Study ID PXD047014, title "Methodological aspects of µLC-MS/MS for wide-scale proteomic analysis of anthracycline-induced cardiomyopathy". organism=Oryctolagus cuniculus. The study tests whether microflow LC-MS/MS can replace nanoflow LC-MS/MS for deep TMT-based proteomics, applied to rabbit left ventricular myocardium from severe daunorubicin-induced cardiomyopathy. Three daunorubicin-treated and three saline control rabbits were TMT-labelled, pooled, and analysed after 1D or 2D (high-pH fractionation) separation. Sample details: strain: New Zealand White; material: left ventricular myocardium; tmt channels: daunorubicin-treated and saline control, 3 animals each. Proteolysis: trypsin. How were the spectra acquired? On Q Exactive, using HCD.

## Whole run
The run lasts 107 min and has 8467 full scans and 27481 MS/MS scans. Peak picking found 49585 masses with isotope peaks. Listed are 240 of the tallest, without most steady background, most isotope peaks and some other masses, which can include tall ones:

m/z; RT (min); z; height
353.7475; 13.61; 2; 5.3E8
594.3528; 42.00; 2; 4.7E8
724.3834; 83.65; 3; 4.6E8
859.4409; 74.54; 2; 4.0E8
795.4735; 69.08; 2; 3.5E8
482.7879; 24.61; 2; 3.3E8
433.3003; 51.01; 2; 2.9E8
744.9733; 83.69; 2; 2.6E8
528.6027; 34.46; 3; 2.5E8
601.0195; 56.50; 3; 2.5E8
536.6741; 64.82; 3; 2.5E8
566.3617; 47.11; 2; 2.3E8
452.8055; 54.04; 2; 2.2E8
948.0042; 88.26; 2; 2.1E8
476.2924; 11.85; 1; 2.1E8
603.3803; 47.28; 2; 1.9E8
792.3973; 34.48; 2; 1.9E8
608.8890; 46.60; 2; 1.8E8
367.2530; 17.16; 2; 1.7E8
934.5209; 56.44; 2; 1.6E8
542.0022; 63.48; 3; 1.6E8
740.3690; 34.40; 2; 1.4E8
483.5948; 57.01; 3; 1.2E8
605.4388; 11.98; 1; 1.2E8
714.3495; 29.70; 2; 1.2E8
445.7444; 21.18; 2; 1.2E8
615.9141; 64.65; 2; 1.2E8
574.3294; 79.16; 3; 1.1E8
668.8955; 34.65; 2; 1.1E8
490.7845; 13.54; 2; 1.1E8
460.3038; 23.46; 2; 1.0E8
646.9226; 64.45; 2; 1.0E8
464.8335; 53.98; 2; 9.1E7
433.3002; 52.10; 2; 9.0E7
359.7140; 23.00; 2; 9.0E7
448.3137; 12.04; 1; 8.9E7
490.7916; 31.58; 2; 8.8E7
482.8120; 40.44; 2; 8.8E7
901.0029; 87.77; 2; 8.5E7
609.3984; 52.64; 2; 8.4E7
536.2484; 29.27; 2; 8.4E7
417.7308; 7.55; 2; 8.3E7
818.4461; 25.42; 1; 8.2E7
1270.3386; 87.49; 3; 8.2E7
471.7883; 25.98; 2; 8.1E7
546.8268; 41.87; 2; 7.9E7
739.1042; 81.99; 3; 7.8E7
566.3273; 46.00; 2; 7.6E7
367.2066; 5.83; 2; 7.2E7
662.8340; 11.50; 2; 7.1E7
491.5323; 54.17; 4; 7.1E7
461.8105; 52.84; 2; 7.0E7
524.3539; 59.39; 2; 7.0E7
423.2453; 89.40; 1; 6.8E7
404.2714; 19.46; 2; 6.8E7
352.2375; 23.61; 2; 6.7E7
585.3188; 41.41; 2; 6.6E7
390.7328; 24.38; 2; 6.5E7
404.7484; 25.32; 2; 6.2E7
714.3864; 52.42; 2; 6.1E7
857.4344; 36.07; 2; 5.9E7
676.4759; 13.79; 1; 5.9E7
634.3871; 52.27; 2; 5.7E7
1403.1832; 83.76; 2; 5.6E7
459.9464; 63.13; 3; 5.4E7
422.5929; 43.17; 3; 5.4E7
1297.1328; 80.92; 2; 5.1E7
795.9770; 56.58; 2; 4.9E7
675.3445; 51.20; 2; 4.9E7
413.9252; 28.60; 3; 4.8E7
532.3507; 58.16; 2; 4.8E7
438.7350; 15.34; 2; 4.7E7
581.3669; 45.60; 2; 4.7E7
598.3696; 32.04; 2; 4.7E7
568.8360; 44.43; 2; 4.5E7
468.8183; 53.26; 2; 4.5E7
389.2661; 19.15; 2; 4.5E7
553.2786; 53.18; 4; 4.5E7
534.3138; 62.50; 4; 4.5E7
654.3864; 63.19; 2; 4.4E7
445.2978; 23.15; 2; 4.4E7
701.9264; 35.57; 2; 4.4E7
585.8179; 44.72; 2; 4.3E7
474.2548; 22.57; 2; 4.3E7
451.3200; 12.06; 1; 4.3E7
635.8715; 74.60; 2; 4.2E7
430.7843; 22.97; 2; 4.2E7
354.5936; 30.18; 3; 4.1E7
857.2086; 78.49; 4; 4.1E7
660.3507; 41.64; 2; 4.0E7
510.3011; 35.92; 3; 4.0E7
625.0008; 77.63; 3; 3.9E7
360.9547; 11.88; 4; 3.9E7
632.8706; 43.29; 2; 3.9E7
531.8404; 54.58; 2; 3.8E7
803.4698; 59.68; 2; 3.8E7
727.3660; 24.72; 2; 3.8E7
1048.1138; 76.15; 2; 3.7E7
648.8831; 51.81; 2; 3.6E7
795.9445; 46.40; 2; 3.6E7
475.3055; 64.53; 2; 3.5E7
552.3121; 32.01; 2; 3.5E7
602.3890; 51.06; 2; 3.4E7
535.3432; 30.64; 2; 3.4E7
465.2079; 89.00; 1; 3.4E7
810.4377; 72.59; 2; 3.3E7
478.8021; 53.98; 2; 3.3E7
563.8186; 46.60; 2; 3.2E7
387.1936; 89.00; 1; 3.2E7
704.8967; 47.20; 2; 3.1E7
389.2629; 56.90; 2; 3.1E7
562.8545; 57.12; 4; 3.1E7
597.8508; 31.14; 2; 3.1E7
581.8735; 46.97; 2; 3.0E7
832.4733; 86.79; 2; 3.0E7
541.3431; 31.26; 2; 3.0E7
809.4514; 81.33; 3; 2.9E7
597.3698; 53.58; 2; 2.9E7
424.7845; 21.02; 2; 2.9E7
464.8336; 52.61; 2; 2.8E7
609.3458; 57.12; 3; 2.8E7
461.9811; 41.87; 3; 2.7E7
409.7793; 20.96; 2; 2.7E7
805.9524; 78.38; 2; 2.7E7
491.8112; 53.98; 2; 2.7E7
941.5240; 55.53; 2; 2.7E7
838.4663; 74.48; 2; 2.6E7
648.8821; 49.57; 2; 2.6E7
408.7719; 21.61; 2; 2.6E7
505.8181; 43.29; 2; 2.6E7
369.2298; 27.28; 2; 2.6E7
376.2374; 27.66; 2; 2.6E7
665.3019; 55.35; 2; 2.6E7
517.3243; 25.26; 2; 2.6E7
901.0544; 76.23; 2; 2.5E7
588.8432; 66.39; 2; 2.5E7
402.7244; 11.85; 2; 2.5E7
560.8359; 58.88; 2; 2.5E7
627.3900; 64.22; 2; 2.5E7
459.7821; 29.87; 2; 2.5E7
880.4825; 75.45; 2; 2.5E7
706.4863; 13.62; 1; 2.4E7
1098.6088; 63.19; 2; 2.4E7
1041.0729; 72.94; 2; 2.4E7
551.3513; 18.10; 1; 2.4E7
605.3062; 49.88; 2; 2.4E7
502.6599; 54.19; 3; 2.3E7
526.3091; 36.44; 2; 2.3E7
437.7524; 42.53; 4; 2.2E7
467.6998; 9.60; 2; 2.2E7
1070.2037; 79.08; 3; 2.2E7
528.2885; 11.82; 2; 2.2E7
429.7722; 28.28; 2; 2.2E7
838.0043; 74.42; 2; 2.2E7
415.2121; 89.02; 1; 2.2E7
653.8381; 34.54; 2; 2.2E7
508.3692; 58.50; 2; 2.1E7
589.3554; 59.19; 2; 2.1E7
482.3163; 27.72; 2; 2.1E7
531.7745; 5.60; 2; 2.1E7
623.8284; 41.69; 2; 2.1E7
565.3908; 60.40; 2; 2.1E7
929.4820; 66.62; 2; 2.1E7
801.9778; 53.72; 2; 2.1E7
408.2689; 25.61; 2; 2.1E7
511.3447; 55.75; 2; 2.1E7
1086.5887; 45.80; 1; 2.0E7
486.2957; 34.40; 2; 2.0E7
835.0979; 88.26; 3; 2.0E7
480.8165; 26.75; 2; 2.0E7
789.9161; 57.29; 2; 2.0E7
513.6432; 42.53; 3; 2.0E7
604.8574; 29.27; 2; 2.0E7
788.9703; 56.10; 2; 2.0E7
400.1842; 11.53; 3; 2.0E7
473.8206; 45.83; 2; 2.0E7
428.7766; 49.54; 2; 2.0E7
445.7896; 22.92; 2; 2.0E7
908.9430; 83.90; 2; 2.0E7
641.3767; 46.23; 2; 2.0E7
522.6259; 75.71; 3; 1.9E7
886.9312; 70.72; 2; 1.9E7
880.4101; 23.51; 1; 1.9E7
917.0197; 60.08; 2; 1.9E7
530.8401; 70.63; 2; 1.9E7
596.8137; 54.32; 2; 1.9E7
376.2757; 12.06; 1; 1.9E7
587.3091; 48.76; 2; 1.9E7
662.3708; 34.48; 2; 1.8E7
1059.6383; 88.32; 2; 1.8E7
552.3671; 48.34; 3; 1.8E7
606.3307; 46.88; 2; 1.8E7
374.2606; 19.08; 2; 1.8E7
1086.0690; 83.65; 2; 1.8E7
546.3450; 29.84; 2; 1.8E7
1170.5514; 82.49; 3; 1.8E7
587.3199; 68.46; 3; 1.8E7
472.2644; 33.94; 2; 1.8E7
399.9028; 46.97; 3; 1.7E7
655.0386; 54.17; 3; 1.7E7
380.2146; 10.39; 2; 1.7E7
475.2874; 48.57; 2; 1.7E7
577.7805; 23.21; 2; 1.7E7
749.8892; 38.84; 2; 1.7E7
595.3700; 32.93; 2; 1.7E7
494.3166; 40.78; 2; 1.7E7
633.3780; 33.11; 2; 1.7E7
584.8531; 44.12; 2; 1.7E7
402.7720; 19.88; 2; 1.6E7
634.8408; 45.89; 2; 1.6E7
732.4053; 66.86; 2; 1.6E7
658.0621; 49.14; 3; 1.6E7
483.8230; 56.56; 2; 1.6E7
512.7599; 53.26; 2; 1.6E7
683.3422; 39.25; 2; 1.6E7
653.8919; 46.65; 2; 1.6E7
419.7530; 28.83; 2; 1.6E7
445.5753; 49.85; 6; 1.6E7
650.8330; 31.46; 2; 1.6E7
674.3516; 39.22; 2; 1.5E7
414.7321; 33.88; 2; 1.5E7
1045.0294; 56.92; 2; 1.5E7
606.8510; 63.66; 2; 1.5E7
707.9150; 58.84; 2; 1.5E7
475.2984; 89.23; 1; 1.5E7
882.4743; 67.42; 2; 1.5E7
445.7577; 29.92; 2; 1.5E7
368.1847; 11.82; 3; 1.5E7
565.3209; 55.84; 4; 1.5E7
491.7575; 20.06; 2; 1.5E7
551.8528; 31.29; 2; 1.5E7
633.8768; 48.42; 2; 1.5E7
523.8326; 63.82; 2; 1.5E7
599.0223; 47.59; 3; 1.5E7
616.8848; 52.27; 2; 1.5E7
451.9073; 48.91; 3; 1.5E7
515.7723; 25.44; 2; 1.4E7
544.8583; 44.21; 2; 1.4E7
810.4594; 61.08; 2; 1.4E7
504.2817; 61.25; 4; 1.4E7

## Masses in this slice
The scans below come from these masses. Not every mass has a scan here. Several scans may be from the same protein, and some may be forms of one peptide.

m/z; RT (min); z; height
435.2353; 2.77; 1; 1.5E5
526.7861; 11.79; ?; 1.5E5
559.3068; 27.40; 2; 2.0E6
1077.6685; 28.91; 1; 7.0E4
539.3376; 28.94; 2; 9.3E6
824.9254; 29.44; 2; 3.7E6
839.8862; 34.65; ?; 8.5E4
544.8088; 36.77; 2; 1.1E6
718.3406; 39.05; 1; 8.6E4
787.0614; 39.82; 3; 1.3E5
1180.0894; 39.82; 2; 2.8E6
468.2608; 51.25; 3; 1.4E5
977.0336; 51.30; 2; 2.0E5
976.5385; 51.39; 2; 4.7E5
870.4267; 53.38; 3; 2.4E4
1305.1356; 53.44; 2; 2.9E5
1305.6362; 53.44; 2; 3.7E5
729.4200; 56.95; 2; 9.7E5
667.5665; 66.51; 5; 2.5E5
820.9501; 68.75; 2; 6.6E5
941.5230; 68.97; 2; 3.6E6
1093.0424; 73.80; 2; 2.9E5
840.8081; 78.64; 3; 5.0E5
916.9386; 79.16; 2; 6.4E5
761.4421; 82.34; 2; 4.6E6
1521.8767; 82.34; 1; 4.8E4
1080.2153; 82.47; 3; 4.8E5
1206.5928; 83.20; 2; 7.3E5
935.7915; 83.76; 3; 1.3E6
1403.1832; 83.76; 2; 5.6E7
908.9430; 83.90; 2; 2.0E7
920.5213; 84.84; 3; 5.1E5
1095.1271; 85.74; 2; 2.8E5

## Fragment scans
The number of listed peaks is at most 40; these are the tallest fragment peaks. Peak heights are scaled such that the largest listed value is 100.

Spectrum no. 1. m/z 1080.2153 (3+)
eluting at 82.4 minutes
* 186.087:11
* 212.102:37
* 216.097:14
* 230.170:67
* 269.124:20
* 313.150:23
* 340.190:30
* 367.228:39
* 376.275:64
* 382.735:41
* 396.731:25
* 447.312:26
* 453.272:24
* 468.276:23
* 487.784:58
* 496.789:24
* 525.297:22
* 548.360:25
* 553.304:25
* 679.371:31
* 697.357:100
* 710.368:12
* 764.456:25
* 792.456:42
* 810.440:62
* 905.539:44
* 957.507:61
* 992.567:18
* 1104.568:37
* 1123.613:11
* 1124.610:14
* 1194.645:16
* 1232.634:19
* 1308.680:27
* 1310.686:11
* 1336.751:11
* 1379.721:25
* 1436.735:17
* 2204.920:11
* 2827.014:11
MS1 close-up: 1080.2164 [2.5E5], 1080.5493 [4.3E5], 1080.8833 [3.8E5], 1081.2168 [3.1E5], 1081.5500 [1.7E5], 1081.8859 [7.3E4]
Proposed sequence: (+229.16)-HTGPGILSMANAGPNTNGSQFFIC(+45.99)TAK(+229.16) (very strong, 99%)
From: Peptidyl-prolyl cis-trans isomerase A (PPIA, Q9TTC6)
Identified fragments: 376.275 [y1], 447.312 [y2], 548.360 [y3], 697.357 [y4], 810.440 [y5], 957.507 [y6], 1104.568 [y7], 1232.634 [y8], 367.228 [b1], 468.276 [b2], 525.297 [b3], 679.371 [b5], 340.190 [b5^2+], 792.456 [b6], 396.731 [b6^2+], 905.539 [b7], 453.272 [b7^2+], 992.567 [b8], 496.789 [b8^2+], 1123.613 [b9], 1194.645 [b10], 1308.680 [b11], 1379.721 [b12], 487.784 [b8-H2O^2+], 553.304 [b9-H2O^2+], 710.368 [b13-NH3^2+], 764.456 [a6], 186.087 [int(AN)], 212.102 [int(PN)], 216.097 [int(NT)], 269.124 [int(GPN)], 313.150 [int(PNT)], 230.170 [whole tag], 1124.610 [b9 isotope]

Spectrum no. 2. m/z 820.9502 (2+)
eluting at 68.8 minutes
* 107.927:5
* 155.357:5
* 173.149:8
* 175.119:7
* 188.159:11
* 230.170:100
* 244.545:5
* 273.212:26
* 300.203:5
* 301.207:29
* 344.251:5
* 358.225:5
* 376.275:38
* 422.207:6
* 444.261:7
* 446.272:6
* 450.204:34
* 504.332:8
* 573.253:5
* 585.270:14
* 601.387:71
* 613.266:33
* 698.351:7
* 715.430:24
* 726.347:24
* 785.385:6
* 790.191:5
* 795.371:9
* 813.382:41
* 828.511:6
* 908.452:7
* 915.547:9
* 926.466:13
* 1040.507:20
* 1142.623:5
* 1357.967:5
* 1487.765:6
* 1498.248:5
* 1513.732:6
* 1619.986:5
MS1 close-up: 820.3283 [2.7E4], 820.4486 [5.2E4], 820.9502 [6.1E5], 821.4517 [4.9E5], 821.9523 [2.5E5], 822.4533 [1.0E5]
Proposed sequence: (+229.16)-AC(+45.99)YLSINPQK(+229.16) (very strong, 99%)
From: Beta-centractin (ACTR1B, G1SQ23)
Identified fragments: 376.275 [y1], 504.332 [y2], 601.387 [y3], 715.430 [y4], 828.511 [y5], 915.547 [y6], 301.207 [b1], 450.204 [b2], 613.266 [b3], 726.347 [b4], 813.382 [b5], 926.466 [b6], 1040.507 [b7], 795.371 [b5-H2O], 908.452 [b6-H2O], 273.212 [a1], 422.207 [a2], 585.270 [a3], 698.351 [a4], 785.385 [a5], 230.170 [whole tag]

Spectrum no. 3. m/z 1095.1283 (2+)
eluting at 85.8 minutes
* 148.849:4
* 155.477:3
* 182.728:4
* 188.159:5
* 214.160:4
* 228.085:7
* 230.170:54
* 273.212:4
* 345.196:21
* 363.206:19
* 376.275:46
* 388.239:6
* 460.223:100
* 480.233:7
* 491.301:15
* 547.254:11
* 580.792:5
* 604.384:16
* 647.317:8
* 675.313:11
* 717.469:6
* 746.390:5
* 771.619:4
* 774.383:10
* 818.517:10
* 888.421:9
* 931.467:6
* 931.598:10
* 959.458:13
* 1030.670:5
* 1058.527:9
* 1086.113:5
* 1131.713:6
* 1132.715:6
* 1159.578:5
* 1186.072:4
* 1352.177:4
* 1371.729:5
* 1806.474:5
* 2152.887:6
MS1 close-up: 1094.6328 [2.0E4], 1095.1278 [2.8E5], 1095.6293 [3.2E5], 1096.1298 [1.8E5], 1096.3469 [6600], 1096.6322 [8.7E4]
Proposed sequence: (+229.16)-DN(+0.98)SQVNAVTVLTLLDK(+229.16) (very strong, 99%)
From: Caveolae associated protein 2 (CAVIN2, G1TEA3)
Identified fragments: 376.275 [y1], 491.301 [y2], 604.384 [y3], 717.469 [y4], 818.517 [y5], 931.598 [y6], 1030.670 [y7], 1131.713 [y8], 345.196 [b1], 460.223 [b2], 547.254 [b3], 675.313 [b4], 774.383 [b5], 888.421 [b6], 959.458 [b7], 1058.527 [b8], 1159.578 [b9], 1371.729 [b11], 647.317 [a4], 746.390 [a5], 931.467 [a7], 1086.113 [p-H2O^2+], 230.170 [whole tag], 1132.715 [y8 isotope]

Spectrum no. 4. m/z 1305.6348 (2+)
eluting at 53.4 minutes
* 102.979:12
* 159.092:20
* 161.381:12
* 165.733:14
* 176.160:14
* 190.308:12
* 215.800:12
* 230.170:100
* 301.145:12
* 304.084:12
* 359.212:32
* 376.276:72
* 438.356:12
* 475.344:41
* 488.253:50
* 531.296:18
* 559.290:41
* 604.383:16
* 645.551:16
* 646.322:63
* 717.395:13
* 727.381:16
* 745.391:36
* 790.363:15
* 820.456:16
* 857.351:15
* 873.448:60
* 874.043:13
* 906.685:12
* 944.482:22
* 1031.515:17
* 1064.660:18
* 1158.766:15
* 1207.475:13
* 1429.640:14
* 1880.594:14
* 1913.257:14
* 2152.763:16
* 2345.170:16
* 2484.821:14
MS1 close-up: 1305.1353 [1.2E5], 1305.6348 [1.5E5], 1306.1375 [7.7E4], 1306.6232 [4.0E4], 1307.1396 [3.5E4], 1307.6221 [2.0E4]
Proposed sequence: (+229.16)-EEASVQASAGEGEWEESEVK(+229.16) isolated at M+1 (very strong, 99%)
From: AHNAK nucleoprotein (A0A5F9CJ13)
Identified fragments: 376.276 [y1], 475.344 [y2], 604.383 [y3], 820.456 [y5], 359.212 [b1], 488.253 [b2], 559.290 [b3], 646.322 [b4], 745.391 [b5], 873.448 [b6], 944.482 [b7], 1031.515 [b8], 727.381 [b5-H2O], 531.296 [a3], 717.395 [a5], 159.092 [imm W], 230.170 [whole tag]

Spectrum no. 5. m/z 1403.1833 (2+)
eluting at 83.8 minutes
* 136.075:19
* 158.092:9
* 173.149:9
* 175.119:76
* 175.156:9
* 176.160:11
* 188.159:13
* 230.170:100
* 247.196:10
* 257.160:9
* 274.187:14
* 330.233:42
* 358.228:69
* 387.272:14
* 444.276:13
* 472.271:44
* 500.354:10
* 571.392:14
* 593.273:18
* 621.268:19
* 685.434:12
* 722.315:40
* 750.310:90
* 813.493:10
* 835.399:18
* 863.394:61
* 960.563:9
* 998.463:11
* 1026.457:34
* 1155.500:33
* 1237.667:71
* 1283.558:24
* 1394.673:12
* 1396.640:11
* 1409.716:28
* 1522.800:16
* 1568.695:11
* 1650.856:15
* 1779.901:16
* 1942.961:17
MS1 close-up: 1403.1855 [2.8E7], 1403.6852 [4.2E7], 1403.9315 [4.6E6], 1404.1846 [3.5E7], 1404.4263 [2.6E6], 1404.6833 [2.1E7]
Proposed sequence: (+229.16)-QNC(+45.99)ELYEQLGDYNFQNALLVR (very strong, 99%)
From: Albumin (ALB, P49065)
Identified fragments: 175.119 [y1], 274.187 [y2], 387.272 [y3], 500.354 [y4], 571.392 [y5], 685.434 [y6], 813.493 [y7], 960.563 [y8], 1237.667 [y10], 1409.716 [y12], 1522.800 [y13], 1650.856 [y14], 1779.901 [y15], 1942.961 [y16], 358.228 [b1], 472.271 [b2], 621.268 [b3], 750.310 [b4], 863.394 [b5], 1026.457 [b6], 1155.500 [b7], 1283.558 [b8], 1396.640 [b9], 1568.695 [b11], 158.092 [y1-NH3], 257.160 [y2-NH3], 330.233 [a1], 444.276 [a2], 593.273 [a3], 722.315 [a4], 835.399 [a5], 998.463 [a6], 1394.673 [p-NH3^2+], 136.075 [imm Y], 230.170 [whole tag]

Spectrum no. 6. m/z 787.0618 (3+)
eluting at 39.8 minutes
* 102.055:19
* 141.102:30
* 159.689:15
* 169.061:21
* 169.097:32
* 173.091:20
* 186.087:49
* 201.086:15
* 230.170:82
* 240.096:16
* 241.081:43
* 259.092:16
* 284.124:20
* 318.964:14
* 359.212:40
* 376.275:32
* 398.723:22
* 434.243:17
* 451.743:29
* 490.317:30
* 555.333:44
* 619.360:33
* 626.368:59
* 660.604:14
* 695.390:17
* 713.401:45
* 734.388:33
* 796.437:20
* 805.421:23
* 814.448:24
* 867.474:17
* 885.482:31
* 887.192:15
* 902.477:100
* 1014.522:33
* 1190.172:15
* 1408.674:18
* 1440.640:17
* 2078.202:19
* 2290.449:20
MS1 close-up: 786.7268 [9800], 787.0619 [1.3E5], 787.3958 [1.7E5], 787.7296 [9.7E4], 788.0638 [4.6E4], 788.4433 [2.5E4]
Proposed sequence: (+229.16)-EPVASTAEGQEEPADENK(+229.16) (very strong, 99%)
From: Caveolae associated protein 2 (CAVIN2, G1TEA3)
Identified fragments: 376.275 [y1], 490.317 [y2], 619.360 [y3], 734.388 [y4], 805.421 [y5], 902.477 [y6], 451.743 [y6^2+], 359.212 [b1], 555.333 [b3], 626.368 [b4], 713.401 [b5], 814.448 [b6], 885.482 [b7], 1014.522 [b8], 695.390 [b5-H2O], 796.437 [b6-H2O], 867.474 [b7-H2O], 141.102 [int(PA-CO)], 169.097 [int(PA)], 173.091 [int(TA)], 186.087 [int(GQ)], 201.086 [int(AE)], 241.081 [int(EE-H2O)], 259.092 [int(EE)], 284.124 [int(PAD)], 102.055 [imm E], 230.170 [whole tag]

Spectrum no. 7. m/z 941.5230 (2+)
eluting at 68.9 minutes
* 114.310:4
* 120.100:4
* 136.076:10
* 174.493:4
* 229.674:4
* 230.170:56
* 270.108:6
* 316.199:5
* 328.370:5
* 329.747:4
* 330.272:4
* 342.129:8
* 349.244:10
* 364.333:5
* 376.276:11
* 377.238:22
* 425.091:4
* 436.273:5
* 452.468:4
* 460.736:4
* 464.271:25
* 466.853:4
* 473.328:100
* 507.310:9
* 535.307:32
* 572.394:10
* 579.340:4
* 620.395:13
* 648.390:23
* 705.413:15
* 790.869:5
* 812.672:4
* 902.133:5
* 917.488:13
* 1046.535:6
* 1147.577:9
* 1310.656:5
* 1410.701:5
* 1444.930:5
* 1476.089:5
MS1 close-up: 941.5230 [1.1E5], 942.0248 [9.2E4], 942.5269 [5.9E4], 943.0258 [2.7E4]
Proposed sequence: (+229.16)-FSALGPDETYVPK(+229.16) (very strong, 99%)
From: Albumin (ALB, P49065)
Identified fragments: 376.276 [y1], 473.328 [y2], 572.394 [y3], 377.238 [b1], 464.271 [b2], 535.307 [b3], 648.390 [b4], 705.413 [b5], 917.488 [b7], 1046.535 [b8], 1147.577 [b9], 1310.656 [b10], 349.244 [a1], 436.273 [a2], 507.310 [a3], 620.395 [a4], 270.108 [int(GPD)], 342.129 [int(PDE)], 136.076 [imm Y], 230.170 [whole tag]

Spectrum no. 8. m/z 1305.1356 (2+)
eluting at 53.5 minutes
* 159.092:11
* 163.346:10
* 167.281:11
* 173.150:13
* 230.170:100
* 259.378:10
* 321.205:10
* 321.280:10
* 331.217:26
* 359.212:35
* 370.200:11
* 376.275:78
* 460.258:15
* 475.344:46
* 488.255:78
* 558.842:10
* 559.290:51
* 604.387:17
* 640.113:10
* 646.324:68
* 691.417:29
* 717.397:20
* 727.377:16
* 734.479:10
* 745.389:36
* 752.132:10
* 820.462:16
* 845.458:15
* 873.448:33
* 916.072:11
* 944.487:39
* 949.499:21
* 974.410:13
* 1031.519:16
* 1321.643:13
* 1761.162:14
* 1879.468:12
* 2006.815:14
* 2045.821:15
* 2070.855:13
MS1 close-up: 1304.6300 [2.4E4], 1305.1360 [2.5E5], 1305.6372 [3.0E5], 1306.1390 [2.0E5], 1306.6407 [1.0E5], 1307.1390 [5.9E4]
Proposed sequence: (+229.16)-EEASVQASAGEGEWEESEVK(+229.16) (very strong, 99%)
From: AHNAK nucleoprotein (A0A5F9CJ13)
Identified fragments: 376.275 [y1], 475.344 [y2], 604.387 [y3], 691.417 [y4], 820.462 [y5], 949.499 [y6], 1321.643 [y9], 359.212 [b1], 488.255 [b2], 559.290 [b3], 646.324 [b4], 745.389 [b5], 873.448 [b6], 944.487 [b7], 1031.519 [b8], 727.377 [b5-H2O], 331.217 [a1], 460.258 [a2], 717.397 [a5], 845.458 [a6], 159.092 [imm W], 230.170 [whole tag]

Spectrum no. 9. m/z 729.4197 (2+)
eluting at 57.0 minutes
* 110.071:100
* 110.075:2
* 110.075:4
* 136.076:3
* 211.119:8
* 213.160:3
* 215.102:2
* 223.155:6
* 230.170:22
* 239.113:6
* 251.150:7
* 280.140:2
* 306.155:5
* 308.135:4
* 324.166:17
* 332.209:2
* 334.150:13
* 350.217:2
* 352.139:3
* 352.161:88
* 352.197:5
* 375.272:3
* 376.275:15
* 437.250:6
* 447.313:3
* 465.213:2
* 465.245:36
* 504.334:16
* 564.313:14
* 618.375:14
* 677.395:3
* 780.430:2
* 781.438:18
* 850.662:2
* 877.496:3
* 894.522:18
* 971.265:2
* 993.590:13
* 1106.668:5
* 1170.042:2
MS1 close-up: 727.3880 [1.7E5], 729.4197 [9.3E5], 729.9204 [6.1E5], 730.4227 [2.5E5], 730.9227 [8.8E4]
Proposed sequence: (+42.01)-ATHLVLYNGAK(+229.16) (very strong, 99%)
From: Aldo-keto reductase family 1 member B1 (AKR1B1, P15122)
Identified fragments: 376.275 [y1], 447.313 [y2], 504.334 [y3], 618.375 [y4], 781.438 [y5], 894.522 [y6], 993.590 [y7], 1106.668 [y8], 215.102 [b2], 352.161 [b3], 465.245 [b4], 564.313 [b5], 677.395 [b6], 877.496 [y6-NH3], 334.150 [b3-H2O], 324.166 [a3], 437.250 [a4], 211.119 [int(TH-CO)], 213.160 [int(LV)], 223.155 [int(HL-CO)], 239.113 [int(TH)], 251.150 [int(HL)], 350.217 [int(HLV)], 352.197 [int(THL)], 110.071 [imm H], 136.076 [imm Y], 230.170 [whole tag]

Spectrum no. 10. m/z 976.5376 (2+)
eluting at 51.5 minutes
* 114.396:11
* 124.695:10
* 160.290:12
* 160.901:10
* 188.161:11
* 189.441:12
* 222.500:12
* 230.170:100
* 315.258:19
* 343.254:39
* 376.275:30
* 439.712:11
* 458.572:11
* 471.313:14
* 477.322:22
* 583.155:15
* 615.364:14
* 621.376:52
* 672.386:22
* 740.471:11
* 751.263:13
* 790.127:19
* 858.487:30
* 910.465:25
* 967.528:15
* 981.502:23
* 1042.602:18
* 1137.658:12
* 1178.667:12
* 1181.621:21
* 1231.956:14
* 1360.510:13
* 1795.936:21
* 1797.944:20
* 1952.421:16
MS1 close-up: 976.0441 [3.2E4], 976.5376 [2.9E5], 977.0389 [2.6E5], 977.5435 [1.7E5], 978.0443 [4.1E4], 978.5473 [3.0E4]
Proposed sequence: (+229.16)-LQGSGVSLASSDSGTK(+229.16) (very strong, 99%)
From: AHNAK nucleoprotein (A0A5F9CJ13)
Identified fragments: 376.275 [y1], 477.322 [y2], 621.376 [y4], 910.465 [y7], 981.502 [y8], 1181.621 [y10], 343.254 [b1], 471.313 [b2], 615.364 [b4], 672.386 [b5], 858.487 [b7], 1042.602 [b9], 315.258 [a1], 967.528 [p-H2O^2+], 230.170 [whole tag]

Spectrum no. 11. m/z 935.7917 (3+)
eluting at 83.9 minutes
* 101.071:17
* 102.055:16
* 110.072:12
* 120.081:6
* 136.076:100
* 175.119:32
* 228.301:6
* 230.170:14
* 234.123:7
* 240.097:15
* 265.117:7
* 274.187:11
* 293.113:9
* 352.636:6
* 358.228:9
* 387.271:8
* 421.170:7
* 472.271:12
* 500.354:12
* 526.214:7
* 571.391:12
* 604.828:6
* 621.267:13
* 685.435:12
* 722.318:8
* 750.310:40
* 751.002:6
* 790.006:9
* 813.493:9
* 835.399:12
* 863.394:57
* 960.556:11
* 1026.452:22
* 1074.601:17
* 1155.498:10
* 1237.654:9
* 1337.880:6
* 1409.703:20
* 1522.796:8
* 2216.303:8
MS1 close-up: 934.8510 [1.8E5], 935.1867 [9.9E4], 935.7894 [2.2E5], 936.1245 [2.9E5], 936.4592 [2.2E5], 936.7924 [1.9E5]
The same neutral mass as scan 5, at another charge and at about the same time. The peaks in common include that scan's y3, y4, y5, y6, y7, y8, y12 and y13.
Proposed sequence: (+229.16)-QNC(+45.99)ELYEQLGDYNFQNALLVR (very strong, 99%)
From: Albumin (ALB, P49065)
Identified fragments: 175.119 [y1], 274.187 [y2], 387.271 [y3], 500.354 [y4], 571.391 [y5], 685.435 [y6], 813.493 [y7], 960.556 [y8], 1074.601 [y9], 1409.703 [y12], 1522.796 [y13], 358.228 [b1], 472.271 [b2], 621.267 [b3], 750.310 [b4], 863.394 [b5], 1026.452 [b6], 1155.498 [b7], 722.318 [a4], 835.399 [a5], 265.117 [int(YE-CO)], 293.113 [int(YE)], 421.170 [int(YEQ)], 101.071 [imm Q], 102.055 [imm E], 120.081 [imm F], 136.076 [imm Y], 230.170 [whole tag]

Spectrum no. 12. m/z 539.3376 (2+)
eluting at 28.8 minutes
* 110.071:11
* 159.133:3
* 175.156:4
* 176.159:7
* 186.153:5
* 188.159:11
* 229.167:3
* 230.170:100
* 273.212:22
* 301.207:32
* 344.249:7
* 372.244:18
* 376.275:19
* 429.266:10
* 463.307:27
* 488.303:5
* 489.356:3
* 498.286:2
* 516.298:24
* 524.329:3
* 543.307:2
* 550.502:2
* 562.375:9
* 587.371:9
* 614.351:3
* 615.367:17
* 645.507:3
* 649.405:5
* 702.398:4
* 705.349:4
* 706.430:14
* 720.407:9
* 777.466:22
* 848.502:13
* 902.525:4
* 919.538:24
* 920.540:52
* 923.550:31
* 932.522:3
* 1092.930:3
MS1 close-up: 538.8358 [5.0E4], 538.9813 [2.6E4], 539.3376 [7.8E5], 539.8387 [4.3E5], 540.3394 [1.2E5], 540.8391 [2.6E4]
Proposed sequence: (+229.16)-AAGSVSK(+229.16) (very strong, 99%)
From: Mitochondrial fission 1 protein (FIS1, G1TM35)
Identified fragments: 376.275 [y1], 463.307 [y2], 562.375 [y3], 649.405 [y4], 706.430 [y5], 777.466 [y6], 301.207 [b1], 372.244 [b2], 429.266 [b3], 516.298 [b4], 615.367 [b5], 702.398 [b6], 498.286 [b4-H2O], 273.212 [a1], 344.249 [a2], 488.303 [a4], 587.371 [a5], 230.170 [whole tag]

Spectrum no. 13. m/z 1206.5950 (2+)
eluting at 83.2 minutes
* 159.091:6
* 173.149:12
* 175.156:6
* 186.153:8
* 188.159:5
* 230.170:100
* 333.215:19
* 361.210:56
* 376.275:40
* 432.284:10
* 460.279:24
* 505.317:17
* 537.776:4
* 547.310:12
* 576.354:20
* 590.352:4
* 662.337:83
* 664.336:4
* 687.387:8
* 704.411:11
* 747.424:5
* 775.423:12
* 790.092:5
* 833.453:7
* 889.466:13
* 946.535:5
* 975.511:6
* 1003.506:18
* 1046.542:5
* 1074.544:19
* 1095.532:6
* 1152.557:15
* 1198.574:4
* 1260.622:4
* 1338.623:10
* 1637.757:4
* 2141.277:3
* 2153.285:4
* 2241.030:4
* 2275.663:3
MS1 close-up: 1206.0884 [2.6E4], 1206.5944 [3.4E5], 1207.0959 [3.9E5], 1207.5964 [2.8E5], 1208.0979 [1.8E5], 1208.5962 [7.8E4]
Proposed sequence: (+229.16)-MVSDINNAWGC(+45.99)LEQAEK(+229.16) (very strong, 99%)
From: Actinin alpha 1 (ACTN1, A0A5F9DRU0)
Identified fragments: 376.275 [y1], 505.317 [y2], 576.354 [y3], 704.411 [y4], 833.453 [y5], 946.535 [y6], 1095.532 [y7], 1152.557 [y8], 1338.623 [y9], 1637.757 [y12], 361.210 [b1], 460.279 [b2], 547.310 [b3], 662.337 [b4], 775.423 [b5], 889.466 [b6], 1003.506 [b7], 1074.544 [b8], 1260.622 [b9], 687.387 [y4-NH3], 333.215 [a1], 432.284 [a2], 747.424 [a5], 975.511 [a7], 1046.542 [a8], 159.091 [imm W], 230.170 [whole tag]

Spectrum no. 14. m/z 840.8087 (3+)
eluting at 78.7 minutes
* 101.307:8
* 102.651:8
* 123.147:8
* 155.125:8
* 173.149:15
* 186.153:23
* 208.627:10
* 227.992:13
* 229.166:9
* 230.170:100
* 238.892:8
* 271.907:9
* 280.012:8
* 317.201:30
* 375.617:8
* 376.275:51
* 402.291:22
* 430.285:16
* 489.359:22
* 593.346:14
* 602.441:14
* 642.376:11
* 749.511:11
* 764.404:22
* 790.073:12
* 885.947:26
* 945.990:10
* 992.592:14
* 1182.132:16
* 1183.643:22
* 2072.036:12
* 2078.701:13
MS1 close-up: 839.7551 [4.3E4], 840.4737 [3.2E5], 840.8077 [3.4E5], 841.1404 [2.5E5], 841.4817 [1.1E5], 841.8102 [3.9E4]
Proposed sequence: (+229.16)-SIYGEK(+229.16)FEDENFLLK(+229.16) isolated at M+1 (very strong, 99%)
From: Peptidyl-prolyl cis-trans isomerase A (PPIA, Q9TTC6)
Identified fragments: 376.275 [y1], 489.359 [y2], 602.441 [y3], 749.511 [y4], 992.592 [y6], 317.201 [b1], 430.285 [b2], 593.346 [b3], 642.376 [b7^2+], 764.404 [b9^2+], 885.947 [b11^2+], 402.291 [a2], 230.170 [whole tag]

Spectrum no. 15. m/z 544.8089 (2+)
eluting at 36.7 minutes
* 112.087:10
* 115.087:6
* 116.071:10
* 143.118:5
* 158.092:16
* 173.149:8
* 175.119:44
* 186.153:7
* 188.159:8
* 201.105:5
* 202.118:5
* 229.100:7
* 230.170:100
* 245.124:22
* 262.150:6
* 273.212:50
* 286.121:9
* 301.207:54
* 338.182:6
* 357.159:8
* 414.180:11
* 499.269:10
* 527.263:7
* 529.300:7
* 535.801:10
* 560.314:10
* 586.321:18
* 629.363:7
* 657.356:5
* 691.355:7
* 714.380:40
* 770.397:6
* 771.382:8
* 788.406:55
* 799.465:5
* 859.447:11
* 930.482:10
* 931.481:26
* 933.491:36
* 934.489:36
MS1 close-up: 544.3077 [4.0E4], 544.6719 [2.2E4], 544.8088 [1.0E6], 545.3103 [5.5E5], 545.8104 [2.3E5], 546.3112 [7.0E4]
Proposed sequence: (+229.16)-APMGAGISR (very strong, 99%)
From: Phosphoglucomutase 2 (PGM2, G1T616)
Identified fragments: 175.119 [y1], 262.150 [y2], 560.314 [y6], 691.355 [y7], 788.406 [y8], 301.207 [b1], 529.300 [b3], 586.321 [b4], 657.356 [b5], 714.380 [b6], 158.092 [y1-NH3], 245.124 [y2-NH3], 770.397 [y8-H2O], 771.382 [y8-NH3], 273.212 [a1], 629.363 [a5], 535.801 [p-H2O^2+], 201.105 [int(PM-CO)], 229.100 [int(PM)], 286.121 [int(PMG)], 357.159 [int(PMGA)], 414.180 [int(PMGAG)], 527.263 [int(PMGAGI)], 112.087 [imm R-NH3], 230.170 [whole tag]

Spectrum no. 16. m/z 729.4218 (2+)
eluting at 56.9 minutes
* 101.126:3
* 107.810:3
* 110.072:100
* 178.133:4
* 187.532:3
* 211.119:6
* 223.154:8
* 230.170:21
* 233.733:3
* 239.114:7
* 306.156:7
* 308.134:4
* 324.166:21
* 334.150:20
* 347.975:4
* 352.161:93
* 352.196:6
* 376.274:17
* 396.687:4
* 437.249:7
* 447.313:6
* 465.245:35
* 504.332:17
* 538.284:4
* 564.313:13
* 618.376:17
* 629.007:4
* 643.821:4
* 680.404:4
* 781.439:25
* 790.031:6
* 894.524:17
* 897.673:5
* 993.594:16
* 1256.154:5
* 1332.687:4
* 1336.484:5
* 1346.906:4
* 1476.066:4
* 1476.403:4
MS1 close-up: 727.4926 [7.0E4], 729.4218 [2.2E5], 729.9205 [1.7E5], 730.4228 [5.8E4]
The same precursor as scan 9 and at about the same time. Recurring here: that scan's b5, y1, y2, y3, y4, y5, y6 and y7.
Proposed sequence: (+42.01)-ATHLVLYNGAK(+229.16) (very strong, 99%)
From: Aldo-keto reductase family 1 member B1 (AKR1B1, P15122)
Identified fragments: 376.274 [y1], 447.313 [y2], 504.332 [y3], 618.376 [y4], 781.439 [y5], 894.524 [y6], 993.594 [y7], 352.161 [b3], 465.245 [b4], 564.313 [b5], 334.150 [b3-H2O], 324.166 [a3], 437.249 [a4], 211.119 [int(TH-CO)], 239.114 [int(TH)], 352.196 [int(THL)], 110.072 [imm H], 230.170 [whole tag]

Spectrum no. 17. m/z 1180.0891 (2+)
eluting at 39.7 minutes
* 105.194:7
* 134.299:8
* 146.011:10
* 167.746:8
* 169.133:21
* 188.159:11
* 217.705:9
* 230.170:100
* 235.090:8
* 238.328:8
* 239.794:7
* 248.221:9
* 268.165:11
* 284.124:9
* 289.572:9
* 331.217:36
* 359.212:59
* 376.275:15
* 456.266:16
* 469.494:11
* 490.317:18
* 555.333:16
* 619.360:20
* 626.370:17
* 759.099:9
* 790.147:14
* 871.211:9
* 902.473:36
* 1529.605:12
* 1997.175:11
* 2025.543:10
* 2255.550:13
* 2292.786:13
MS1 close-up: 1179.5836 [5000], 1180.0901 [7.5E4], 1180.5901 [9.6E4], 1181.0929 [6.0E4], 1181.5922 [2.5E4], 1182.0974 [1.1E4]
The same neutral mass as scan 6, at another charge and at about the same time. Shared peaks include that scan's b1, b3, b4, y1, y2, y3 and y6.
Proposed sequence: (+229.16)-EPVASTAEGQEEPADENK(+229.16) (strong, 90%)
From: Caveolae associated protein 2 (CAVIN2, G1TEA3)
Identified fragments: 376.275 [y1], 490.317 [y2], 619.360 [y3], 902.473 [y6], 359.212 [b1], 456.266 [b2], 555.333 [b3], 626.370 [b4], 331.217 [a1], 268.165 [int(PVA)], 284.124 [int(PAD)], 230.170 [whole tag]

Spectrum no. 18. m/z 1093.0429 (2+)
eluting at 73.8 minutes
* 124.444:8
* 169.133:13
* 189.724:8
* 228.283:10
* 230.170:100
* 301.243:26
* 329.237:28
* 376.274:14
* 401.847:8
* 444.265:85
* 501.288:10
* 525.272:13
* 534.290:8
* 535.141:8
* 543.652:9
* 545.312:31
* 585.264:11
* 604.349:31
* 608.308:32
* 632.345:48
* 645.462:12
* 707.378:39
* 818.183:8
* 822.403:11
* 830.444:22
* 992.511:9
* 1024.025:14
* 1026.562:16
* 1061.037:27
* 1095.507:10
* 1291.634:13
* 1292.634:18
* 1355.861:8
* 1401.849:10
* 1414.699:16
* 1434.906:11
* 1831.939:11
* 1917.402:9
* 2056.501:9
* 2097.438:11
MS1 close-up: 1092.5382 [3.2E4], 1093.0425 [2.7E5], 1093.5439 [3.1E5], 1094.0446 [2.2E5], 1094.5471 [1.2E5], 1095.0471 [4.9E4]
Proposed sequence: (+229.16)-VDTSPTPVSWDVM(+15.99)C(+45.99)K(+229.16) (very strong, 99%)
From: NADH dehydrogenase [ubiquinone] 1 beta subcomplex subunit 8, mitochondrial (NDUFB8, G1SEH7)
Identified fragments: 376.274 [y1], 525.272 [y2], 329.237 [b1], 444.265 [b2], 545.312 [b3], 632.345 [b4], 830.444 [b6], 1026.562 [b8], 1414.699 [b11], 608.308 [y3-CH4SO], 707.378 [y4-CH4SO], 822.403 [y5-CH4SO], 1095.507 [y7-CH4SO], 1291.634 [y9-CH4SO], 301.243 [a1], 604.349 [a4], 1061.037 [p-CH4SO^2+], 585.264 [int(PVSWD)], 230.170 [whole tag], 1292.634 [y9-CH4SO isotope]

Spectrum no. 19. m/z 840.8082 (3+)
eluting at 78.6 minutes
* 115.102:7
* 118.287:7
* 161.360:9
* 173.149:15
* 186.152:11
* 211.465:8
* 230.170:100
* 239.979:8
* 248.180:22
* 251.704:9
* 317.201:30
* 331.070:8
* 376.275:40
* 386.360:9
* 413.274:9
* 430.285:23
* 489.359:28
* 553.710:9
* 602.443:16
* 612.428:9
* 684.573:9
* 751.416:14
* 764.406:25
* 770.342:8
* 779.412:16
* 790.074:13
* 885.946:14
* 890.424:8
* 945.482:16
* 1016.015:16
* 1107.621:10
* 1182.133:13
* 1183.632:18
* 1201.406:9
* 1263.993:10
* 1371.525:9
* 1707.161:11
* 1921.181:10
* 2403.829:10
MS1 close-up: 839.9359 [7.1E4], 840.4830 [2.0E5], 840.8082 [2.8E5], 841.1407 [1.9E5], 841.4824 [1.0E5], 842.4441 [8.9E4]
Proposed sequence: (+229.16)-SIYGEK(+229.16)FEDENFLLK(+229.16) isolated at M+1 (very strong, 99%)
From: Peptidyl-prolyl cis-trans isomerase A (PPIA, Q9TTC6)
Identified fragments: 376.275 [y1], 489.359 [y2], 602.443 [y3], 1107.621 [y7], 317.201 [b1], 430.285 [b2], 779.412 [b5], 764.406 [b9^2+], 885.946 [b11^2+], 1016.015 [b13^2+], 751.416 [a5], 230.170 [whole tag]

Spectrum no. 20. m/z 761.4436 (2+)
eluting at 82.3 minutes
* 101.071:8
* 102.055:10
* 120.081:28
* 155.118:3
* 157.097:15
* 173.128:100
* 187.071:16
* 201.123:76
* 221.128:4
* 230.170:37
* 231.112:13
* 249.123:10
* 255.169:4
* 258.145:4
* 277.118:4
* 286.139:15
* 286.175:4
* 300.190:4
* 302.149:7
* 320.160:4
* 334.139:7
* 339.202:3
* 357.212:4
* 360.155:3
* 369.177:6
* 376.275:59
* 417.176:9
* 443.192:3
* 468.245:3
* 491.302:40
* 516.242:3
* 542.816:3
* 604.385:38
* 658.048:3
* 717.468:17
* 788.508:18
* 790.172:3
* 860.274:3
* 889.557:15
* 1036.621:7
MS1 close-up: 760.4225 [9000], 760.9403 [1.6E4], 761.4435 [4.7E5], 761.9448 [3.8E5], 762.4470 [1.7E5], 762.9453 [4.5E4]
Proposed sequence: TVVGEFTALLDK(+229.16) (very strong, 99%)
From: Albumin (ALB, P49065)
Identified fragments: 376.275 [y1], 491.302 [y2], 604.385 [y3], 717.468 [y4], 788.508 [y5], 889.557 [y6], 1036.621 [y7], 201.123 [b2], 300.190 [b3], 357.212 [b4], 339.202 [b4-H2O], 468.245 [b5-H2O], 173.128 [a2], 157.097 [int(VG)], 187.071 [int(GE)], 221.128 [int(FT-CO)], 231.112 [int(FT-H2O)], 249.123 [int(FT)], 277.118 [int(EF)], 286.139 [int(VGE)], 286.175 [int(TAL)], 302.149 [int(FTA-H2O)], 320.160 [int(FTA)], 334.139 [int(GEF)], 102.055 [imm E], 120.081 [imm F], 230.170 [whole tag]

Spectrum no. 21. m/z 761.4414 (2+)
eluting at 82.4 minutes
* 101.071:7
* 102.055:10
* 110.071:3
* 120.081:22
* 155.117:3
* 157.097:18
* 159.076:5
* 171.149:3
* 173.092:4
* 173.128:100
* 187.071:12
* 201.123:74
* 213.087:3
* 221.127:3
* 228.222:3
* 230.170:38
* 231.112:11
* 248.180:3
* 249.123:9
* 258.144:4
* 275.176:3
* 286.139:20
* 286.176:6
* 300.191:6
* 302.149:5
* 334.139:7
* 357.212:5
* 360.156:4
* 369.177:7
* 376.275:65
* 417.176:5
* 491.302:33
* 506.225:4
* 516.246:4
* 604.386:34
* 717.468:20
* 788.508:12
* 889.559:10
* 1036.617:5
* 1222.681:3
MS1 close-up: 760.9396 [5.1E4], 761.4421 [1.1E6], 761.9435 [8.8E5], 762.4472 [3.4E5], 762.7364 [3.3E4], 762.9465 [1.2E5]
Same precursor as scan 20 and at about the same time. Shared peaks include that scan's b4, y1, y2, y3, y4, y5, y6 and y7.
Proposed sequence: TVVGEFTALLDK(+229.16) (very strong, 99%)
From: Albumin (ALB, P49065)
Identified fragments: 376.275 [y1], 491.302 [y2], 604.386 [y3], 717.468 [y4], 788.508 [y5], 889.559 [y6], 1036.617 [y7], 1222.681 [y9], 201.123 [b2], 300.191 [b3], 357.212 [b4], 173.128 [a2], 157.097 [int(VG)], 159.076 [int(GE-CO)], 173.092 [int(TA)], 187.071 [int(GE)], 221.127 [int(FT-CO)], 231.112 [int(FT-H2O)], 249.123 [int(FT)], 286.139 [int(VGE)], 286.176 [int(TAL)], 334.139 [int(GEF)], 102.055 [imm E], 120.081 [imm F], 230.170 [whole tag]

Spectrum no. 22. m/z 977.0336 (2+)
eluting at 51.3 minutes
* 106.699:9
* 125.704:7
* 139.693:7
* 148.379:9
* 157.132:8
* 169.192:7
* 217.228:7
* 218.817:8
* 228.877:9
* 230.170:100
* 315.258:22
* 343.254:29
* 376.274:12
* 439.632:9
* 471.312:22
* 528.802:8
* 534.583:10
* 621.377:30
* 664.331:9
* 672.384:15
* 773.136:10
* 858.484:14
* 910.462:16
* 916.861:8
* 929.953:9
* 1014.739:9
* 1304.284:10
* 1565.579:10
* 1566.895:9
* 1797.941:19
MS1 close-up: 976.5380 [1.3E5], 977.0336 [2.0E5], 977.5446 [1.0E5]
Proposed sequence: (+229.16)-LQGSGVSLASSDSGTK(+229.16) isolated at M+1 (strong, 85%); or anything else (very weak, 15%)
From: AHNAK nucleoprotein (A0A5F9CJ13)
Identified fragments: 376.274 [y1], 621.377 [y4], 910.462 [y7], 343.254 [b1], 471.312 [b2], 672.384 [b5], 858.484 [b7], 315.258 [a1], 230.170 [whole tag]

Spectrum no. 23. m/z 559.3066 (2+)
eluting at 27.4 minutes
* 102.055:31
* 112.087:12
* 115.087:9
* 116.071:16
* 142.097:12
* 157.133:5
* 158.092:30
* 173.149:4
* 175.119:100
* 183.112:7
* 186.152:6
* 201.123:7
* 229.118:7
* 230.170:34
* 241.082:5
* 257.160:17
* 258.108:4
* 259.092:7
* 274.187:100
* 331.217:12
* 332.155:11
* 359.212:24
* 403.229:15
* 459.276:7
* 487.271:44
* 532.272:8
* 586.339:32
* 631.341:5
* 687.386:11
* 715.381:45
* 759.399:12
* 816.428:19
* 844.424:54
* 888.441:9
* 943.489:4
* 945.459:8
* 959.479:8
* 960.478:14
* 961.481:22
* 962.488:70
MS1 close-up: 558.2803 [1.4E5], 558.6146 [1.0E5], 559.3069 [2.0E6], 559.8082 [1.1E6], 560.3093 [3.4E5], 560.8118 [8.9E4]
Proposed sequence: (+229.16)-EQVEEVR (very strong, 99%)
From: Apolipoprotein E (APOE, P18287)
Identified fragments: 175.119 [y1], 274.187 [y2], 403.229 [y3], 532.272 [y4], 631.341 [y5], 759.399 [y6], 359.212 [b1], 487.271 [b2], 586.339 [b3], 715.381 [b4], 844.424 [b5], 943.489 [b6], 158.092 [y1-NH3], 257.160 [y2-NH3], 331.217 [a1], 459.276 [a2], 687.386 [a4], 816.428 [a5], 201.123 [int(VE-CO)], 229.118 [int(VE)], 241.082 [int(EE-H2O)], 259.092 [int(EE)], 102.055 [imm E], 112.087 [imm R-NH3], 230.170 [whole tag]

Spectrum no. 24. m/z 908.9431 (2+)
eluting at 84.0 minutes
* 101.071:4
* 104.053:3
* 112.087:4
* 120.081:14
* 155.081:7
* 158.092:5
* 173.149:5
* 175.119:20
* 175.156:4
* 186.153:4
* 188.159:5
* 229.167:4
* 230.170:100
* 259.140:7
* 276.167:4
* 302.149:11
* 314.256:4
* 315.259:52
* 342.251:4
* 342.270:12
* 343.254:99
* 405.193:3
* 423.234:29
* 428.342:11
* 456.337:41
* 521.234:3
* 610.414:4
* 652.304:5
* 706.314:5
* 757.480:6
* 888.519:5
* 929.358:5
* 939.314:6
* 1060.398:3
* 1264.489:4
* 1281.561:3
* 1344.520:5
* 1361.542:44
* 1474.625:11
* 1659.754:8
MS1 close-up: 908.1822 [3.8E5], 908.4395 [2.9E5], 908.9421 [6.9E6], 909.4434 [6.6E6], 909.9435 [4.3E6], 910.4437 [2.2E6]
Proposed sequence: (+229.16)-IIPGFMC(+45.99)QGGDFTR (very strong, 99%)
From: Peptidyl-prolyl cis-trans isomerase A (PPIA, Q9TTC6)
Identified fragments: 175.119 [y1], 276.167 [y2], 423.234 [y3], 652.304 [y6], 929.358 [y8], 1060.398 [y9], 1264.489 [y11], 1361.542 [y12], 1474.625 [y13], 343.254 [b1], 456.337 [b2], 610.414 [b4], 757.480 [b5], 888.519 [b6], 158.092 [y1-NH3], 259.140 [y2-NH3], 521.234 [y4-NH3], 1344.520 [y12-NH3], 315.259 [a1], 428.342 [a2], 155.081 [int(PG)], 302.149 [int(PGF)], 101.071 [imm Q], 104.053 [imm M], 112.087 [imm R-NH3], 120.081 [imm F], 230.170 [whole tag]

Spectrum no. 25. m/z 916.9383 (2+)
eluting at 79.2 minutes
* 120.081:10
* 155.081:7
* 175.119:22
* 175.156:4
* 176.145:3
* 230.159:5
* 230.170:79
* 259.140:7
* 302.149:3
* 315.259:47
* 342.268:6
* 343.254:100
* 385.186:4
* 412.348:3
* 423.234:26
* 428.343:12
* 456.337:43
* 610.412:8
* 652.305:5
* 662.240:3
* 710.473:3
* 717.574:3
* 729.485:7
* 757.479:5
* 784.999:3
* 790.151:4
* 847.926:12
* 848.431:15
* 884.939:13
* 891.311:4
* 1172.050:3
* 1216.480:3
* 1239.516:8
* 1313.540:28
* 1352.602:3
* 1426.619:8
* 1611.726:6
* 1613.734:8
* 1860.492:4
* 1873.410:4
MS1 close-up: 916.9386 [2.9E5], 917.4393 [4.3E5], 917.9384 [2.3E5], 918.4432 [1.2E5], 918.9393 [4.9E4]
Compared with scan 24, this peptide measures about 15.99 Da heavier. Recurring here: scan 24's b1, b2, b4, b5, y1, y3 and y6.
Proposed sequence: (+229.16)-IIPGFM(+15.99)C(+45.99)QGGDFTR (very strong, 99%)
From: Peptidyl-prolyl cis-trans isomerase A (PPIA, Q9TTC6)
Identified fragments: 175.119 [y1], 423.234 [y3], 652.305 [y6], 343.254 [b1], 456.337 [b2], 610.412 [b4], 757.479 [b5], 259.140 [y2-NH3], 1216.480 [y11-CH4SO], 1313.540 [y12-CH4SO], 1426.619 [y13-CH4SO], 315.259 [a1], 428.343 [a2], 729.485 [a5], 884.939 [p-CH4SO^2+], 155.081 [int(PG)], 302.149 [int(PGF)], 120.081 [imm F], 230.170 [whole tag]

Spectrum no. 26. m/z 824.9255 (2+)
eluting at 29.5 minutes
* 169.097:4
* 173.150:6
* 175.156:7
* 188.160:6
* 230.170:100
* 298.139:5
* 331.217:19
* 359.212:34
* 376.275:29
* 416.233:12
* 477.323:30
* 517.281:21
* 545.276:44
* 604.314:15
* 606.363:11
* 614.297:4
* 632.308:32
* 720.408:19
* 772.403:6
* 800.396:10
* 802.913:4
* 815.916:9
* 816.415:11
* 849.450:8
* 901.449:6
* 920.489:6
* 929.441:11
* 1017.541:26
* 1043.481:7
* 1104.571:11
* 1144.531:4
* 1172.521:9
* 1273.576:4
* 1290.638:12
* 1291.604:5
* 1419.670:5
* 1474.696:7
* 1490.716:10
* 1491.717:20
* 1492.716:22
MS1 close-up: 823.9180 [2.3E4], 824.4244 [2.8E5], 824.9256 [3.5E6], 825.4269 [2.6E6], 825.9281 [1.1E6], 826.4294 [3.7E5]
Proposed sequence: (+229.16)-EGESPAENETK(+229.16) (very strong, 99%)
From: Caveolae associated protein 2 (CAVIN2, G1TEA3)
Identified fragments: 376.275 [y1], 477.323 [y2], 606.363 [y3], 720.408 [y4], 849.450 [y5], 920.489 [y6], 1017.541 [y7], 1104.571 [y8], 1290.638 [y10], 359.212 [b1], 416.233 [b2], 545.276 [b3], 632.308 [b4], 800.396 [b6], 929.441 [b7], 1043.481 [b8], 1172.521 [b9], 1273.576 [b10], 614.297 [b4-H2O], 331.217 [a1], 517.281 [a3], 604.314 [a4], 772.403 [a6], 901.449 [a7], 1144.531 [a9], 815.916 [p-H2O^2+], 816.415 [p-NH3^2+], 169.097 [int(PA)], 298.139 [int(PAE)], 230.170 [whole tag]

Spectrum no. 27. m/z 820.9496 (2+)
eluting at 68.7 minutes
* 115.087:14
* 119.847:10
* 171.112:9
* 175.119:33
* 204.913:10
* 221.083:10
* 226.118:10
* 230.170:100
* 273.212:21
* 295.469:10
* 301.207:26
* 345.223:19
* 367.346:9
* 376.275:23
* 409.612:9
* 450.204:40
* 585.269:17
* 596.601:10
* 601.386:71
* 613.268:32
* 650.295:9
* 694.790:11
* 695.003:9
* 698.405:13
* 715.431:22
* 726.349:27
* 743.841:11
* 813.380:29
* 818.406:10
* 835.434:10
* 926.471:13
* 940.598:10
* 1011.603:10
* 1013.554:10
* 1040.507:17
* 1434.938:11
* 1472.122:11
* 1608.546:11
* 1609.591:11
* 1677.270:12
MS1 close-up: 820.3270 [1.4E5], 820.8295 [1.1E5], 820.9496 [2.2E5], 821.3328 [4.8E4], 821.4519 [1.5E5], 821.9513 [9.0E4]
Same precursor as scan 2 and at about the same time. Shared peaks include scan 2's b3, b4, b5, b6, b7, y1, y3 and y4.
Proposed sequence: (+229.16)-AC(+45.99)YLSINPQK(+229.16) (very strong, 99%)
From: Beta-centractin (ACTR1B, G1SQ23)
Identified fragments: 376.275 [y1], 601.386 [y3], 715.431 [y4], 301.207 [b1], 450.204 [b2], 613.268 [b3], 726.349 [b4], 813.380 [b5], 926.471 [b6], 1040.507 [b7], 698.405 [y4-NH3], 1011.603 [y7-NH3], 273.212 [a1], 585.269 [a3], 226.118 [int(PQ)], 230.170 [whole tag]

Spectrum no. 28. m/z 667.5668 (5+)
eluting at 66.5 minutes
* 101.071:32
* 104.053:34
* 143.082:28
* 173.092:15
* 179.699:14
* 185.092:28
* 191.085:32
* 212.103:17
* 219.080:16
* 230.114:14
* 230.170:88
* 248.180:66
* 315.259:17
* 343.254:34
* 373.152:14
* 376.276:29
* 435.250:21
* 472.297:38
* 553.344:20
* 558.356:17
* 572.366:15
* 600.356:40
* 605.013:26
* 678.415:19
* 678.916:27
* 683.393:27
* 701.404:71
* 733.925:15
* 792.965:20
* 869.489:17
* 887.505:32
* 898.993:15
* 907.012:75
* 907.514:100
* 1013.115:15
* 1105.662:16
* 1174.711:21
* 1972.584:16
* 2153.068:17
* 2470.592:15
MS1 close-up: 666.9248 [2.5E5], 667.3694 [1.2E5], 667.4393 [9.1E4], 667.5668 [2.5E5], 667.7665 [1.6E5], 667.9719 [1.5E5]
Proposed sequence: unassigned

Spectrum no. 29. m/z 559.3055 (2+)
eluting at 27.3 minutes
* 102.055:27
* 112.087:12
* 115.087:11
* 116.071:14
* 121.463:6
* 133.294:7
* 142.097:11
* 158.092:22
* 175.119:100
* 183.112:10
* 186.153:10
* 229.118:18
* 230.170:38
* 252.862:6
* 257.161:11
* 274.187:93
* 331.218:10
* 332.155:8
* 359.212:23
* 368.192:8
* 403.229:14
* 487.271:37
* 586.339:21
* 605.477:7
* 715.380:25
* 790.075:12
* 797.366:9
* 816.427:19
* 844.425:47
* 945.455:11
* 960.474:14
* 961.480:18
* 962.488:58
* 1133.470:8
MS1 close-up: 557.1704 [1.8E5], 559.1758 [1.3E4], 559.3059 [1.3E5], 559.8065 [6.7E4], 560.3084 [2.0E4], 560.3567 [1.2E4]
The same precursor as scan 23 and at about the same time. Recurring here: that scan's b1, b2, b3, b4, b5, y1, y2 and y3.
Proposed sequence: (+229.16)-EQVEEVR (very strong, 99%)
From: Apolipoprotein E (APOE, P18287)
Identified fragments: 175.119 [y1], 274.187 [y2], 403.229 [y3], 359.212 [b1], 487.271 [b2], 586.339 [b3], 715.380 [b4], 844.425 [b5], 158.092 [y1-NH3], 257.161 [y2-NH3], 331.218 [a1], 816.427 [a5], 229.118 [int(VE)], 102.055 [imm E], 112.087 [imm R-NH3], 230.170 [whole tag]

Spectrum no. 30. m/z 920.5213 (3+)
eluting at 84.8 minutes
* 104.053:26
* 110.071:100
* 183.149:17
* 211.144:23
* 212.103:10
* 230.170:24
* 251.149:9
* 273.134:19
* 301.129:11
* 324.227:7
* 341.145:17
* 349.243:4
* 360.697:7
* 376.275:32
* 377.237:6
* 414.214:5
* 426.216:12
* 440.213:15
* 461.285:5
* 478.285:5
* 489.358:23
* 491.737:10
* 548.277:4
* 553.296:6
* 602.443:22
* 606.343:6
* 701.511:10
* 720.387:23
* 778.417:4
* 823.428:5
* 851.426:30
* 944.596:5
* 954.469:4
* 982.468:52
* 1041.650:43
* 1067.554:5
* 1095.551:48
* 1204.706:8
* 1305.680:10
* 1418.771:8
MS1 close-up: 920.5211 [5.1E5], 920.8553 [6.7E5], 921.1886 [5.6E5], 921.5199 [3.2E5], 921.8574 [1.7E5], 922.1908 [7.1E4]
Proposed sequence: (+229.16)-FTQNMMIPIIHYPNEVIIK(+229.16) (very strong, 99%)
From: NAD(P)H oxidoreductase RTN4IP1, mitochondrial (RTN4IP1, A0A5F9D5D1)
Identified fragments: 376.275 [y1], 489.358 [y2], 602.443 [y3], 701.511 [y4], 944.596 [y6], 1041.650 [y7], 1204.706 [y8], 377.237 [b1], 478.285 [b2], 606.343 [b3], 720.387 [b4], 851.426 [b5], 982.468 [b6], 1095.551 [b7], 1305.680 [b9], 1418.771 [b10], 778.417 [b11^2+], 349.243 [a1], 823.428 [a5], 954.469 [a6], 1067.554 [a7], 183.149 [int(IP-CO)], 211.144 [int(IP)], 212.103 [int(PN)], 251.149 [int(IH)], 273.134 [int(HY-CO)], 301.129 [int(HY)], 324.227 [int(IPI)], 341.145 [int(PNE)], 414.214 [int(IHY)], 440.213 [int(PNEV)], 461.285 [int(PIIH)], 553.296 [int(PNEVI)], 104.053 [imm M], 110.071 [imm H], 230.170 [whole tag]

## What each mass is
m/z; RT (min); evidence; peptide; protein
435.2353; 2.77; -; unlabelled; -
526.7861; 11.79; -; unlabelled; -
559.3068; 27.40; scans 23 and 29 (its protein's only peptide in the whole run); (+229.16)-EQVEEVR; APOE (rests on one peptide)
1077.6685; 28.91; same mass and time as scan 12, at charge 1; (+229.16)-AAGSVSK(+229.16); FIS1
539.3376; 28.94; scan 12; (+229.16)-AAGSVSK(+229.16); FIS1
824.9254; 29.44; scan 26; (+229.16)-EGESPAENETK(+229.16); CAVIN2
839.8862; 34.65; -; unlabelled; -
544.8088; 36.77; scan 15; (+229.16)-APMGAGISR; PGM2
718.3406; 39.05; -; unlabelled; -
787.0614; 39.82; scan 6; (+229.16)-EPVASTAEGQEEPADENK(+229.16); CAVIN2
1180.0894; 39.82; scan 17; (+229.16)-EPVASTAEGQEEPADENK(+229.16); CAVIN2
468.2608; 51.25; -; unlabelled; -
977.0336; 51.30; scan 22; (+229.16)-LQGSGVSLASSDSGTK(+229.16) isolated at M+1; AHNAK nucleoprotein (A0A5F9CJ13)
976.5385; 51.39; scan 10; (+229.16)-LQGSGVSLASSDSGTK(+229.16); AHNAK nucleoprotein (A0A5F9CJ13)
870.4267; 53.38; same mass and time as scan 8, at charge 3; (+229.16)-EEASVQASAGEGEWEESEVK(+229.16); AHNAK nucleoprotein (A0A5F9CJ13)
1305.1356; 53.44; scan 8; (+229.16)-EEASVQASAGEGEWEESEVK(+229.16); AHNAK nucleoprotein (A0A5F9CJ13)
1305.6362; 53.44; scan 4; (+229.16)-EEASVQASAGEGEWEESEVK(+229.16) isolated at M+1; AHNAK nucleoprotein (A0A5F9CJ13)
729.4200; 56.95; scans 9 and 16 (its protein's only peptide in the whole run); (+42.01)-ATHLVLYNGAK(+229.16); AKR1B1 (rests on one peptide)
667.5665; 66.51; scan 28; unlabelled; -
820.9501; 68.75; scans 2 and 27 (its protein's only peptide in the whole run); (+229.16)-AC(+45.99)YLSINPQK(+229.16); ACTR1B (rests on one peptide)
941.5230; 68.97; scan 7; (+229.16)-FSALGPDETYVPK(+229.16); ALB
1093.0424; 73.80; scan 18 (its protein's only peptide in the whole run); (+229.16)-VDTSPTPVSWDVM(+15.99)C(+45.99)K(+229.16); NDUFB8 (rests on one peptide)
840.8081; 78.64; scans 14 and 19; (+229.16)-SIYGEK(+229.16)FEDENFLLK(+229.16) isolated at M+1; PPIA
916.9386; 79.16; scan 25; (+229.16)-IIPGFM(+15.99)C(+45.99)QGGDFTR; PPIA
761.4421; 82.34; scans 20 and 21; TVVGEFTALLDK(+229.16); ALB
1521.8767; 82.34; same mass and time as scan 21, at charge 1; TVVGEFTALLDK(+229.16); ALB
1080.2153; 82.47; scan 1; (+229.16)-HTGPGILSMANAGPNTNGSQFFIC(+45.99)TAK(+229.16); PPIA
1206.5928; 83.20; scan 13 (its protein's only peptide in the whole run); (+229.16)-MVSDINNAWGC(+45.99)LEQAEK(+229.16); ACTN1 (rests on one peptide)
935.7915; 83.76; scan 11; (+229.16)-QNC(+45.99)ELYEQLGDYNFQNALLVR; ALB
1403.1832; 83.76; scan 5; (+229.16)-QNC(+45.99)ELYEQLGDYNFQNALLVR; ALB
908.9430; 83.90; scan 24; (+229.16)-IIPGFMC(+45.99)QGGDFTR; PPIA
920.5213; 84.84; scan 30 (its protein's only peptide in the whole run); (+229.16)-FTQNMMIPIIHYPNEVIIK(+229.16); RTN4IP1 (rests on one peptide)
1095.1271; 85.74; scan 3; (+229.16)-DN(+0.98)SQVNAVTVLTLLDK(+229.16); CAVIN2

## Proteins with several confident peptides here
- Scans 1, 14, 19, 24 and 25: 3 peptides of Peptidyl-prolyl cis-trans isomerase A (PPIA, Q9TTC6). These scans cover residues 56-69 and 77-118 of its 164 residues.
- Scans 3, 6, 17 and 26: 3 peptides of Caveolae associated protein 2 (CAVIN2, G1TEA3). These scans cover residues 49-64, 174-191 and 304-314 of its 424 residues.
- Scans 4, 8, 10 and 22: 2 peptides of AHNAK nucleoprotein (A0A5F9CJ13). These scans cover residues 935-954 and 1096-1111 of its 1128 residues.
- Scans 5, 7, 11, 20 and 21: 3 peptides of Albumin (ALB, P49065). These scans cover residues 414-434, 512-524 and 570-581 of its 608 residues.